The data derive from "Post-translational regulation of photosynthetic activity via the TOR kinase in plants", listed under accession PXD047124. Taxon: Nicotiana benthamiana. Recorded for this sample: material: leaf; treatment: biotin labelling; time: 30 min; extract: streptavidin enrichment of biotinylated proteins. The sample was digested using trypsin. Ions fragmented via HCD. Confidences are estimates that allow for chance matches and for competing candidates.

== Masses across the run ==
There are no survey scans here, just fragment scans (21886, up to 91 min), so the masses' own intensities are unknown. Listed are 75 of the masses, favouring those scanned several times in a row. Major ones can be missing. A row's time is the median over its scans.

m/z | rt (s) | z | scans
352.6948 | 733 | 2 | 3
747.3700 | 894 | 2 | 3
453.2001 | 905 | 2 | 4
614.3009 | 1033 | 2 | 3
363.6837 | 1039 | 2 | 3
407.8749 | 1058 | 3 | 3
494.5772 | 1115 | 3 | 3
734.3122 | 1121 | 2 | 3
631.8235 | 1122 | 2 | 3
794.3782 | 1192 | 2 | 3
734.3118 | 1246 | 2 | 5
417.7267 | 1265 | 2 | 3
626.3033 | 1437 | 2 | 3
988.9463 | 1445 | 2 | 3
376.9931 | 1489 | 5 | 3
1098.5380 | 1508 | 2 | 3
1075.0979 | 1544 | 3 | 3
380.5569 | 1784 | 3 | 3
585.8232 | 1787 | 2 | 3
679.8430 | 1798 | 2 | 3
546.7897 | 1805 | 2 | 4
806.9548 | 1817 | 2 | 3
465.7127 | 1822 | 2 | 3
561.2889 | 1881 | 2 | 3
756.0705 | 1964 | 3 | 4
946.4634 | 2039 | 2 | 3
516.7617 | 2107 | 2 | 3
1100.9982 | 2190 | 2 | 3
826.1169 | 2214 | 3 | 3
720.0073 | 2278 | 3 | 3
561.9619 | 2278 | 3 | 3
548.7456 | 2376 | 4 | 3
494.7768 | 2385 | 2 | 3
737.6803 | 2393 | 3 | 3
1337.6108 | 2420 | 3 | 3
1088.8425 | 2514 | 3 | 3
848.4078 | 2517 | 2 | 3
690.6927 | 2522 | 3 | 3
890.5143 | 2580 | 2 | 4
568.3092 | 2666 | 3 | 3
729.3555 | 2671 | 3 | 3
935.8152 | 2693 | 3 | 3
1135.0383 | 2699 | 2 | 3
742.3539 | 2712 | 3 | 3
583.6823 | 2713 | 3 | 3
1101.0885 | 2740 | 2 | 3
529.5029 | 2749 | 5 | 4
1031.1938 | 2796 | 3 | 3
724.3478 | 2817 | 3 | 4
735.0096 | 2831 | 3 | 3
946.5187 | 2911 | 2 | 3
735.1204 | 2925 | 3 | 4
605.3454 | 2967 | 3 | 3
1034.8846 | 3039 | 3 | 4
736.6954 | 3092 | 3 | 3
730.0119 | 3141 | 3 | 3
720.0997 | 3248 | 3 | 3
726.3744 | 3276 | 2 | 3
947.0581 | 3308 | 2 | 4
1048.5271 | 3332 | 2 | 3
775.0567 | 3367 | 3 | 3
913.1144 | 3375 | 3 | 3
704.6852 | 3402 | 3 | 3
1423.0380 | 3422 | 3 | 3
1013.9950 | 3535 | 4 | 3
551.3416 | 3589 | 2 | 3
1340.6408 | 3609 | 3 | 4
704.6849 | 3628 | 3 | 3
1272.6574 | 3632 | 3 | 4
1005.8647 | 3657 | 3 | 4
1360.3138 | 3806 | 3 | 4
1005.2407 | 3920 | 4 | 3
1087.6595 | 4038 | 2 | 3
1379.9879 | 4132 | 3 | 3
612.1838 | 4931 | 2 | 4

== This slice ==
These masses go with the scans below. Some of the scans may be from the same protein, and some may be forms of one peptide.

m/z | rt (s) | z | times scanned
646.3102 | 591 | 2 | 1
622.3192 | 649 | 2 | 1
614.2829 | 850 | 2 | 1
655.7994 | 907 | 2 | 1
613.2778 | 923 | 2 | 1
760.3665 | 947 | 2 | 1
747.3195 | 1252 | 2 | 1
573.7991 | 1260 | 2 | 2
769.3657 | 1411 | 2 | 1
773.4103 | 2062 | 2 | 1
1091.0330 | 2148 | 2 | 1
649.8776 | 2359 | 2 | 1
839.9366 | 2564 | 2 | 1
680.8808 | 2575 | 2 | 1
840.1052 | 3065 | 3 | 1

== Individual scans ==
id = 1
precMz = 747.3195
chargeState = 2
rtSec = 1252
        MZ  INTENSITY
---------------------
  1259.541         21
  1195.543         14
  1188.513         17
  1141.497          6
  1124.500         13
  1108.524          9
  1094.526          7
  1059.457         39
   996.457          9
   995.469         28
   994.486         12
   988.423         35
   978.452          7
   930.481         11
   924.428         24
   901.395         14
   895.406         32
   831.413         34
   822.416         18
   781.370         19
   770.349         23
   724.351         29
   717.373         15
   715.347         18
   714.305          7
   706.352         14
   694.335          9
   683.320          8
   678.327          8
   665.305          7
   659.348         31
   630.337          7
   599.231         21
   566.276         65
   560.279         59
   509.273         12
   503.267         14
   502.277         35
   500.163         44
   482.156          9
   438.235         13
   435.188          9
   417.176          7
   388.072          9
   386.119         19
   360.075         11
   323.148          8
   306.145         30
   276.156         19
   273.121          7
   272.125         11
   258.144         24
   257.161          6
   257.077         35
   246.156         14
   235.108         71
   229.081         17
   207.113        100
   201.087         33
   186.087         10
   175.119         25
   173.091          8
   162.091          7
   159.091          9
Best candidate: SFAEASMNM(+15.99)AYQK, 0.85
From: Isocitrate dehydrogenase [NADP] (P50218, Nicotiana tabacum)
Peaks accounted for:
  207.113 a2
  235.108 b2
  257.161 y2-H2O
  258.144 y2-NH3
  272.125 AEA internal
  306.145 b3
  417.176 b4-H2O
  435.188 b4
  438.235 y3
  509.273 y4
  706.352 y6-CH4SO
  770.349 y6
  901.395 y7
  924.428 y8-CH4SO
  988.423 y8
  1059.457 y9
  1124.500 y10-CH4SO
  1188.513 y10
  1195.543 y11-CH4SO
  1259.541 y11

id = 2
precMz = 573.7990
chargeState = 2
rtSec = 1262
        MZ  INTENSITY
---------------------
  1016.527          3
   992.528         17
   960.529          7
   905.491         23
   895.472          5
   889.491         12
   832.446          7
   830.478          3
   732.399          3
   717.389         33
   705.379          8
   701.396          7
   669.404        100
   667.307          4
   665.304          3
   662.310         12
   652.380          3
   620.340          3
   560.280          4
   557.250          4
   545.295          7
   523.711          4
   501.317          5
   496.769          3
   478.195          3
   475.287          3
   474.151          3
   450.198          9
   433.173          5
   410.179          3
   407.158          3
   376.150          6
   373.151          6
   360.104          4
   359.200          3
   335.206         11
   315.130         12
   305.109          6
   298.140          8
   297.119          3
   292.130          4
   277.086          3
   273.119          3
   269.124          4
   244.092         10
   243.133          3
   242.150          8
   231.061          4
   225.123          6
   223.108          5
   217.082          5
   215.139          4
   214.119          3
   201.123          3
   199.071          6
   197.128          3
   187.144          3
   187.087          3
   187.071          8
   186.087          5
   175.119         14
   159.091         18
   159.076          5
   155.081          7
Best candidate: ADAGYPAGIGVR, 0.99
From: Inorganic phosphate transporter 1-4-like (LOC104216802, A0A1U7VJX8, Nicotiana sylvestris)
Peaks accounted for:
  159.076 a2
  175.119 y1
  187.071 b2
  242.150 AGI internal
  244.092 DAG internal
  292.130 AGY internal
  297.119 b4-H2O
  315.130 b4
  335.206 y7²⁺
  407.158 DAGY internal
  450.198 a5
  478.195 b5
  501.317 y5
  652.380 y7-NH3
  669.404 y7
  889.491 y9
  960.529 y10

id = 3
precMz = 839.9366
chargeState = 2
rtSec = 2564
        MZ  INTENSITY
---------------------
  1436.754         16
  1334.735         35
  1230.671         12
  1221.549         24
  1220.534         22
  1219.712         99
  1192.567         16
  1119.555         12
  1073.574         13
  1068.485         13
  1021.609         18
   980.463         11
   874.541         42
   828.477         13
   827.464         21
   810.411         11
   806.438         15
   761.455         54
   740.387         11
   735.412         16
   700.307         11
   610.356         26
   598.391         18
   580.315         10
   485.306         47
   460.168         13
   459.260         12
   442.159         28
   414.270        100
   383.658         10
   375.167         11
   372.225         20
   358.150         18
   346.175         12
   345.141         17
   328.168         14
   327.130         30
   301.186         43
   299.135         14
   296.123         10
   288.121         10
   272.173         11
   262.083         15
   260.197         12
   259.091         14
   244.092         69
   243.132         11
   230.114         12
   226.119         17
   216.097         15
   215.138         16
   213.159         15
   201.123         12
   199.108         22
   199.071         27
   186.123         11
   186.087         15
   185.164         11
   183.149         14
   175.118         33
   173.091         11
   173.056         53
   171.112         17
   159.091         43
Best candidate: DGATDPTFLYLAPGLK, 0.99
From: a variant or close relative of Translationally-controlled tumor protein homolog (TCTP, Q9XHL7, Nicotiana tabacum)
Peaks accounted for:
  171.112 GL internal
  173.056 b2
  173.091 AT internal
  199.108 PT internal
  216.097 a3
  226.119 APG internal
  230.114 GAT internal
  244.092 b3
  260.197 y2
  288.121 ATD internal
  327.130 b4-H2O
  328.168 PTF-H2O internal
  345.141 b4
  346.175 PTF internal
  414.270 y4
  442.159 b5-H2O
  459.260 PTFL internal
  460.168 b5
  485.306 y5
  598.391 y6
  610.356 y11²⁺
  735.412 PTFLYL internal
  761.455 y7
  874.541 y8
  1021.609 y9
  1219.712 y11
  1334.735 y12

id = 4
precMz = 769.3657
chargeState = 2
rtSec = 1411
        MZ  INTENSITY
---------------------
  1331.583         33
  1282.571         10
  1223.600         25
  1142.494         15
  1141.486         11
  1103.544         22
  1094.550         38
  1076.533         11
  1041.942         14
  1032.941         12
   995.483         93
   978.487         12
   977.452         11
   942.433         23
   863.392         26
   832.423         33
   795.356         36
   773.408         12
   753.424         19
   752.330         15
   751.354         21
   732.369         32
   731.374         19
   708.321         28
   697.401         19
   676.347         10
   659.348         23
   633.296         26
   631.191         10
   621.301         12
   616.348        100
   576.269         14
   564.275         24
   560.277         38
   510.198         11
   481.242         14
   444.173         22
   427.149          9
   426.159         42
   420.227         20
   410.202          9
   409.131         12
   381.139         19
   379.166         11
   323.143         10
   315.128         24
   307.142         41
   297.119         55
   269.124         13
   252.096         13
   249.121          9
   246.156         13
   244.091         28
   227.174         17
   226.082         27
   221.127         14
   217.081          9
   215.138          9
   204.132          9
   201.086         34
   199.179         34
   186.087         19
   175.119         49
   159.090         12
Best candidate: ENAEVYTDPVIC(+57.02)K, 0.99
From: Uncharacterized protein LOC104229222 (LOC104229222, A0A1U7WNG3, Nicotiana sylvestris)
Peaks accounted for:
  186.087 NA internal
  201.086 AE internal
  217.081 TD internal
  226.082 b2-H2O
  244.091 b2
  297.119 b3-H2O
  307.142 y2
  315.128 b3
  420.227 y3
  426.159 b4-H2O
  427.149 b4-NH3
  444.173 b4
  616.348 y5
  731.374 y6
  832.423 y7
  995.483 y8
  1076.533 y9-H2O
  1094.550 y9
  1223.600 y10
Likely co-fragmented peptide: LLEGEDAHLSSSQFSSGSQSSR, charge 3, m/z 770.36; its peaks: y1 175.119, b2 227.174, y5 564.275, y7 708.321, y8 795.356, b9 978.487, y13 1331.583

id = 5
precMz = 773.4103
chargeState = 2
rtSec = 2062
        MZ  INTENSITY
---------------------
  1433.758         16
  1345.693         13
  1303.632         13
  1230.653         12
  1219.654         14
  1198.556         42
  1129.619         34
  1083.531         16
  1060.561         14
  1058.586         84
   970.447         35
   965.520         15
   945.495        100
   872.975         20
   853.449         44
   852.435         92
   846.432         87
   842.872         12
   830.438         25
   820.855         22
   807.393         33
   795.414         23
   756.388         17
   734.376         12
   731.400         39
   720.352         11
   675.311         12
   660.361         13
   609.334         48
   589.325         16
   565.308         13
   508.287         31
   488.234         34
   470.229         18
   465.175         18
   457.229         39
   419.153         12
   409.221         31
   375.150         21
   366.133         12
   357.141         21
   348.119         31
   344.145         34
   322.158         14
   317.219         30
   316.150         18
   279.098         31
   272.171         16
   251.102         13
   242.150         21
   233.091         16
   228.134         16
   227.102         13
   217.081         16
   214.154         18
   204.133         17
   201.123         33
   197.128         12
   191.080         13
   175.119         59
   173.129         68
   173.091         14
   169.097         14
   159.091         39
Best candidate: ISDTALVDAAVLSDR, 0.99
From: a variant or close relative of Chaperone protein ClpB4, mitochondrial (LOC104245745, A0A1U7YLJ4, Nicotiana sylvestris)
Peaks accounted for:
  173.129 a2
  175.119 y1
  201.123 b2
  242.150 AAV internal
  316.150 b3
  375.150 SDTA internal
  470.229 b5-H2O
  488.234 b5
  565.308 y11²⁺
  589.325 y5
  660.361 y6
  731.400 y7
  846.432 y8
  945.495 y9
  1058.586 y10
  1129.619 y11
  1230.653 y12
  1345.693 y13

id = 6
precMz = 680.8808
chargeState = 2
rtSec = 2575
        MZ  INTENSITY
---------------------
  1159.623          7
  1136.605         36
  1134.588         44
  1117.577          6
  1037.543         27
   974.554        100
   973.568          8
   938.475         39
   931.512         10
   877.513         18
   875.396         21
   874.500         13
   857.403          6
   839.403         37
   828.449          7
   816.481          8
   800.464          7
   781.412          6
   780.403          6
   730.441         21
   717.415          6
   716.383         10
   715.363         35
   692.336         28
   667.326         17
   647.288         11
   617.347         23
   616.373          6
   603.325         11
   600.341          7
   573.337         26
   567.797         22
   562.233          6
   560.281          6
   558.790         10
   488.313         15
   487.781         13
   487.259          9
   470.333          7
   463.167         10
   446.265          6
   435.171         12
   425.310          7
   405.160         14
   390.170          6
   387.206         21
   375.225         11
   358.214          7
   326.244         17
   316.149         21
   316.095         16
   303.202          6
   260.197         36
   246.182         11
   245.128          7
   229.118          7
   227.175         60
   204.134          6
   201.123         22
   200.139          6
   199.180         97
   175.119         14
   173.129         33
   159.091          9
Best candidate: LIC(+57.02)PFLELDIK, 0.99
From: Isocitrate dehydrogenase [NADP] (P50218, Nicotiana tabacum)
Peaks accounted for:
  199.180 a2
  201.123 LD-CO internal
  227.175 b2
  229.118 LD internal
  245.128 PF internal
  260.197 y2
  358.214 PFL internal
  375.225 y3
  387.206 b3
  405.160 C(+57.02)PF internal
  487.781 y8²⁺
  488.313 y4
  558.790 y9-H2O²⁺
  567.797 y9²⁺
  600.341 PFLEL internal
  617.347 y5
  715.363 PFLELD internal
  730.441 y6
  877.513 y7
  974.554 y8
  1134.588 y9

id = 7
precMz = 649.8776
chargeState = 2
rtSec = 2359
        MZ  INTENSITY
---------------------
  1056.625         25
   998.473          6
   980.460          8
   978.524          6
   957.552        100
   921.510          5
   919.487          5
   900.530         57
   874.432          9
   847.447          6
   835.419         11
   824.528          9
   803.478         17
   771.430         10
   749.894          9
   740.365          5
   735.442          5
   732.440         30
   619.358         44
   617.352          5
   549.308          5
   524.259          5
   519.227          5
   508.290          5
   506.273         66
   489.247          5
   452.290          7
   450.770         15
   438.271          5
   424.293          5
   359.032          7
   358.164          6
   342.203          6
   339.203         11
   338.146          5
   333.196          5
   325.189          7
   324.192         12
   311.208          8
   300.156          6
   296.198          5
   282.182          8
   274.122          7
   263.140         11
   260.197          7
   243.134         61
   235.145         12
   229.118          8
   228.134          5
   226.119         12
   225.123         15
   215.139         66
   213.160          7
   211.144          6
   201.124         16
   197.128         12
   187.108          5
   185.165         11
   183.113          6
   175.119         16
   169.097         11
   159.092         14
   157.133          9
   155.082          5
Best candidate: ELVGPALLPSFR, 0.99
From: Probable UDP-arabinopyranose mutase 5 (LOC104228327, A0A1U7WGI8, Nicotiana sylvestris)
Peaks accounted for:
  155.082 GP internal
  169.097 PA internal
  175.119 y1
  185.165 LV-CO internal
  211.144 LP internal
  213.160 LV internal
  215.139 a2
  225.123 b2-H2O
  226.119 GPA internal
  243.134 b2
  282.182 PAL internal
  324.192 b3-H2O
  325.189 VGPA internal
  339.203 GPAL internal
  342.203 b3
  450.770 y8²⁺
  489.247 y4-NH3
  506.273 y4
  549.308 b6-H2O
  619.358 y5
  732.440 y6
  803.478 y7
  900.530 y8
  957.552 y9
  1056.625 y10

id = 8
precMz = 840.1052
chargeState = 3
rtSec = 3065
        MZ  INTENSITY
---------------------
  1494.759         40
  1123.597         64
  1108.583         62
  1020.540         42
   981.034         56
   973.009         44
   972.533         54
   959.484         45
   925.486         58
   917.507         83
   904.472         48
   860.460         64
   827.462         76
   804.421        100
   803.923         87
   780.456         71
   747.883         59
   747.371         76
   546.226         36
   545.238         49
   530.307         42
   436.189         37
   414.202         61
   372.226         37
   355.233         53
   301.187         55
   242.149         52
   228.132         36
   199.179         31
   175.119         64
Best candidate: GSQN(+0.98)GIQLLLGAEQEAQHIVNAAR, 0.65; or GSQNGIQLLLGAEQ(+0.98)EAQHIVNAAR, 0.15
From: V-type proton ATPase subunit G 2 (VATG2, O82703, Nicotiana tabacum), if the peptide is right
Peaks accounted for (top candidate):
  175.119 y1
  242.149 IQ internal
  355.233 IQL internal
  530.307 y5
  747.371 y14²⁺
  780.456 y7
  803.923 y15²⁺
  804.421 y15²⁺ isotope
  860.460 y16²⁺
  972.533 y18-NH3²⁺
  981.034 y18²⁺
  1108.583 y10
  1123.597 y21²⁺

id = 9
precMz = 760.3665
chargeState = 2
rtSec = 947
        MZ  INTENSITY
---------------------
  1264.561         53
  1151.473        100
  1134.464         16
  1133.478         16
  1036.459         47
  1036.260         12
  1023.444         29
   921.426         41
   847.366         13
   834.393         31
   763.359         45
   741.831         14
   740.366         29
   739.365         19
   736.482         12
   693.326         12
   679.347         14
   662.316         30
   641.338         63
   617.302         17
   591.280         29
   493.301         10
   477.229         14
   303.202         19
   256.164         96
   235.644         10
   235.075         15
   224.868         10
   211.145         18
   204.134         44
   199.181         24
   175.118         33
Best candidate: AAIIDDSATANENSK, 0.99
From: Protein NRT1/ PTR FAMILY 6.4-like (LOC104228523, A0A1U7WH75, Nicotiana sylvestris)
Peaks accounted for:
  256.164 b3
  477.229 y4
  591.280 y5
  662.316 y6
  739.365 b8-H2O
  763.359 y7
  834.393 y8
  921.426 y9
  1036.459 y10
  1133.478 y11-H2O
  1134.464 y11-NH3
  1151.473 y11
  1264.561 y12

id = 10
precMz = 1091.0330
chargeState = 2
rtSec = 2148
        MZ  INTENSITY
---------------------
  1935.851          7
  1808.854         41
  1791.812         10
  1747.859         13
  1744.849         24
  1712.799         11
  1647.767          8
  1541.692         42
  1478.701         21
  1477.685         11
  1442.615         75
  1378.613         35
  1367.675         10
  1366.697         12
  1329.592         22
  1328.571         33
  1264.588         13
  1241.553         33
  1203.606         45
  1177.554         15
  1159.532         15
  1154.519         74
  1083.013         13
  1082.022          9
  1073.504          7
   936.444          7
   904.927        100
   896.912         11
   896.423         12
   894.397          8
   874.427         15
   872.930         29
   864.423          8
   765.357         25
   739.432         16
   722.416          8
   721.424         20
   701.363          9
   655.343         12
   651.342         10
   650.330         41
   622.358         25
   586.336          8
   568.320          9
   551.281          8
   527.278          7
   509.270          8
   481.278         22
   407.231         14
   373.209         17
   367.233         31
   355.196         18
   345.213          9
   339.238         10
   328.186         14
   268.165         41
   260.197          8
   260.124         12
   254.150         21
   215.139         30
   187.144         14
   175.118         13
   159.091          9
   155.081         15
Best candidate: LTGTPGLVNSSPYEDGWM(+15.99)IK, 0.75
Peaks accounted for:
  155.081 PG internal
  159.091 immonium W
  187.144 a2
  215.139 b2
  254.150 b3-H2O
  260.124 TGT internal
  260.197 y2
  268.165 PGL internal
  345.213 a4
  355.196 b4-H2O
  367.233 PGLV internal
  373.209 b4
  407.231 y3
  481.278 PGLVN internal
  509.270 b6-H2O
  527.278 b6
  586.336 y5-CH4SO
  622.358 b7-H2O
  650.330 y5
  701.363 y6-CH4SO
  721.424 b8-H2O
  739.432 b8
  765.357 y6
  872.930 y16-CH4SO²⁺
  894.397 y7
  896.423 y16-NH3²⁺
  904.927 y16²⁺
  1082.022 p-H2O²⁺
  1154.519 y9
  1177.554 y10-CH4SO
  1241.553 y10
  1264.588 y11-CH4SO
  1328.571 y11
  1442.615 y12
  1477.685 y13-CH4SO
  1541.692 y13
  1744.849 y16-CH4SO
  1791.812 y16-NH3
  1808.854 y16

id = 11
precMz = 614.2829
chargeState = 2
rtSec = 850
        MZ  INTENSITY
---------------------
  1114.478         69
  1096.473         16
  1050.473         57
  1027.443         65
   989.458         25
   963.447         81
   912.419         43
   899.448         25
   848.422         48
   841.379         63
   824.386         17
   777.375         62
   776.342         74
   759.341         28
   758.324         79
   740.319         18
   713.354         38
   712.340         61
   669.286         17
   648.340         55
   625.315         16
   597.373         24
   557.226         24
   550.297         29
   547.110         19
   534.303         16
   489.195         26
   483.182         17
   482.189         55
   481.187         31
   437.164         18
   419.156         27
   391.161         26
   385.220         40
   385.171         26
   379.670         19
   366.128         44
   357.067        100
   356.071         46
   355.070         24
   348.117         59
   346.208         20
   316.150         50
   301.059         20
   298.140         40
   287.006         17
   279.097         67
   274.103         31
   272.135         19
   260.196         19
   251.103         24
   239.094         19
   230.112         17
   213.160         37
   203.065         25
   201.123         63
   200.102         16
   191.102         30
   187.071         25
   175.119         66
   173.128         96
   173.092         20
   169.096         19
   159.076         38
Best candidate: LSDAESM(+15.99)M(+15.99)ALK, 0.99
From: NADH dehydrogenase [ubiquinone] iron-sulfur protein 1, mitochondrial (LOC104211220, A0A1U7UR17, Nicotiana sylvestris)
Peaks accounted for:
  173.128 a2
  201.123 b2
  260.196 y2
  274.103 SDA internal
  298.140 b3-H2O
  316.150 b3
  648.340 y6-CH4SO
  712.340 y6
  841.379 y7
  848.422 y8-CH4SO
  912.419 y8
  963.447 y9-CH4SO
  1027.443 y9
  1050.473 y10-CH4SO
  1096.473 y10-H2O
  1114.478 y10

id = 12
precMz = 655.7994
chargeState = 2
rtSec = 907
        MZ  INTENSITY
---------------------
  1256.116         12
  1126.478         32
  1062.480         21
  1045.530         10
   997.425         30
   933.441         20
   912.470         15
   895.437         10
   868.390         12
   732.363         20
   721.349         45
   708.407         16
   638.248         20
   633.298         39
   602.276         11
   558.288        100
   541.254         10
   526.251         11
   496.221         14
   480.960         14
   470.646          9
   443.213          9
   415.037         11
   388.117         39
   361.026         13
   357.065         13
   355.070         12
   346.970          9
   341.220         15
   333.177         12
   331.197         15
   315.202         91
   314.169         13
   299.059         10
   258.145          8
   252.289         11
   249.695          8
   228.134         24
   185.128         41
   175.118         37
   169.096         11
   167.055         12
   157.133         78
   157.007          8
Best candidate: ALEEM(+15.99)YPQGEK, 0.99
From: LIMR family protein At5g01460 (LOC104243354, A0A1U7Y4E8, Nicotiana sylvestris)
Peaks accounted for:
  157.133 a2
  185.128 b2
  258.145 y2-H2O
  314.169 b3
  333.177 y3
  443.213 b4
  526.251 b5-CH4SO
  541.254 y5-NH3
  558.288 y5
  721.349 y6
  868.390 y7
  997.425 y8
  1126.478 y9

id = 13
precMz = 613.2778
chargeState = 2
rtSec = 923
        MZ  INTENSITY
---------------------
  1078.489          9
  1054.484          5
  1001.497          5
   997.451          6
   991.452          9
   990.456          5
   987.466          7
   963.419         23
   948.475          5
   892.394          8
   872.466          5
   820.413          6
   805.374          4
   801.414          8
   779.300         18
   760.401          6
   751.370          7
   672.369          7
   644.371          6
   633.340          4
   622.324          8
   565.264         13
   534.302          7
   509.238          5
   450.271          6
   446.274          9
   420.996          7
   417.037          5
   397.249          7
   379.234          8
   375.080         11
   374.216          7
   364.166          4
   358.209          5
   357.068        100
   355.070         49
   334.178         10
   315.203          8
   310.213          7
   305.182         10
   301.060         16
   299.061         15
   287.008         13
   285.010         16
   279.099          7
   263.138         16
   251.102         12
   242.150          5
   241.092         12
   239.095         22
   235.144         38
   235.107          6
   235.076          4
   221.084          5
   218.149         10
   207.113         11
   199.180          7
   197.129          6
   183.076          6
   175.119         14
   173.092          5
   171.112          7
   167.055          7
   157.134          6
Best candidate: YVAIGNEDC(+57.02)GK, 0.90
From: non-reducing end alpha-L-arabinofuranosidase (LOC104243349, A0A1U7Y4E0, Nicotiana sylvestris)
Peaks accounted for:
  235.144 a2
  263.138 b2
  334.178 b3
  364.166 y3
  779.300 y7
  892.394 y8
  963.419 y9

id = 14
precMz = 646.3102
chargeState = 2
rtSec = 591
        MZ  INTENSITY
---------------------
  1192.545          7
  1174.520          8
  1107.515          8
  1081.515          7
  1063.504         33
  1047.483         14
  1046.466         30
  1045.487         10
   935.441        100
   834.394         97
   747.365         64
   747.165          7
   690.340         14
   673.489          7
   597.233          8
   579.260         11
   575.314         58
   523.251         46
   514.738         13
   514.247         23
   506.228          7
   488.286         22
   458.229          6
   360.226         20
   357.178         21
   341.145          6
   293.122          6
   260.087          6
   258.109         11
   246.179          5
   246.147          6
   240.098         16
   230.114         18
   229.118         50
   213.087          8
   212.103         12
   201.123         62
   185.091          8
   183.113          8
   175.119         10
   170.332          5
Best candidate: VEQTSGDSGANVK, 0.99
From: V-type proton ATPase subunit G 2 (VATG2, O82703, Nicotiana tabacum)
Peaks accounted for:
  201.123 a2
  212.103 QT-H2O internal
  229.118 b2
  230.114 QT internal
  240.098 EQ-H2O internal
  246.179 y2
  258.109 EQ internal
  260.087 SGD internal
  357.178 b3
  360.226 y3
  458.229 b4
  488.286 y5
  523.251 y11-H2O²⁺
  575.314 y6
  690.340 y7
  747.365 y8
  834.394 y9
  935.441 y10
  1045.487 y11-H2O
  1046.466 y11-NH3
  1063.504 y11
  1174.520 y12-H2O
  1192.545 y12

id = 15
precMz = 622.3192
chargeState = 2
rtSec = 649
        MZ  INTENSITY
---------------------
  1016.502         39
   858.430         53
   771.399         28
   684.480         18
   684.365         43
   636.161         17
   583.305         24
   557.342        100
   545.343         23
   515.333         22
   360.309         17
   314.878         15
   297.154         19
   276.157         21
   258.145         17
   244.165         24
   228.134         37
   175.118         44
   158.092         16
Best candidate: LNSASSPAASNPK, 0.90
From: Protein TSS isoform X1 (LOC107776855, A0A1S3YJJ8, Nicotiana tabacum)
Peaks accounted for:
  228.134 b2
  244.165 y2
  297.154 b3-H2O
  684.365 y7
  771.399 y8
  858.430 y9
  1016.502 y11

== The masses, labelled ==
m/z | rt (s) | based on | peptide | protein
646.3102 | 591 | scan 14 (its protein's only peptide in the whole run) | VEQTSGDSGANVK | VATG2 (rests on one peptide)
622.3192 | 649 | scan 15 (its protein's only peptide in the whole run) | LNSASSPAASNPK | Protein TSS isoform X1 (A0A1S3YJJ8) (rests on one peptide)
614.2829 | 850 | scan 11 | LSDAESM(+15.99)M(+15.99)ALK | NADH dehydrogenase [ubiquinone] iron-sulfur protein 1, mitochondrial (A0A1U7UR17)
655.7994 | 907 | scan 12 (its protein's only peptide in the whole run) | ALEEM(+15.99)YPQGEK | LIMR family protein At5g01460 (A0A1U7Y4E8) (rests on one peptide)
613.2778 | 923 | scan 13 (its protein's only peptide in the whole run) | YVAIGNEDC(+57.02)GK | non-reducing end alpha-L-arabinofuranosidase (A0A1U7Y4E0) (rests on one peptide)
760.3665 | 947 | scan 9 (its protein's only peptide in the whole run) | AAIIDDSATANENSK | Protein NRT1/ PTR FAMILY 6.4-like (A0A1U7WH75) (rests on one peptide)
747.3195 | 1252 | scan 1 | SFAEASMNM(+15.99)AYQK | Isocitrate dehydrogenase [NADP] (P50218)
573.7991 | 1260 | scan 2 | ADAGYPAGIGVR | Inorganic phosphate transporter 1-4-like (A0A1U7VJX8)
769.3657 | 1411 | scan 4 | ENAEVYTDPVIC(+57.02)K | Uncharacterized protein LOC104229222 (A0A1U7WNG3)
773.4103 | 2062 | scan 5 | ISDTALVDAAVLSDR | a variant or close relative of Chaperone protein ClpB4, mitochondrial (A0A1U7YLJ4)
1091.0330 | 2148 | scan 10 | LTGTPGLVNSSPYEDGWM(+15.99)IK (uncertain) | -
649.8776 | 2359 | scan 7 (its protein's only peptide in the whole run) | ELVGPALLPSFR | Probable UDP-arabinopyranose mutase 5 (A0A1U7WGI8) (rests on one peptide)
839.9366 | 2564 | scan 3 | DGATDPTFLYLAPGLK | a variant or close relative of TCTP
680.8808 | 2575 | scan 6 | LIC(+57.02)PFLELDIK | Isocitrate dehydrogenase [NADP] (P50218)
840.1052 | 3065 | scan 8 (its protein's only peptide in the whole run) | GSQN(+0.98)GIQLLLGAEQEAQHIVNAAR (uncertain) | VATG2, if the peptide is right (rests on one peptide)

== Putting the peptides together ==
- Scans 1 and 6: 2 peptides of Isocitrate dehydrogenase [NADP] (P50218, Nicotiana tabacum). These scans cover residues 32-42 and 193-205 of its 415 residues.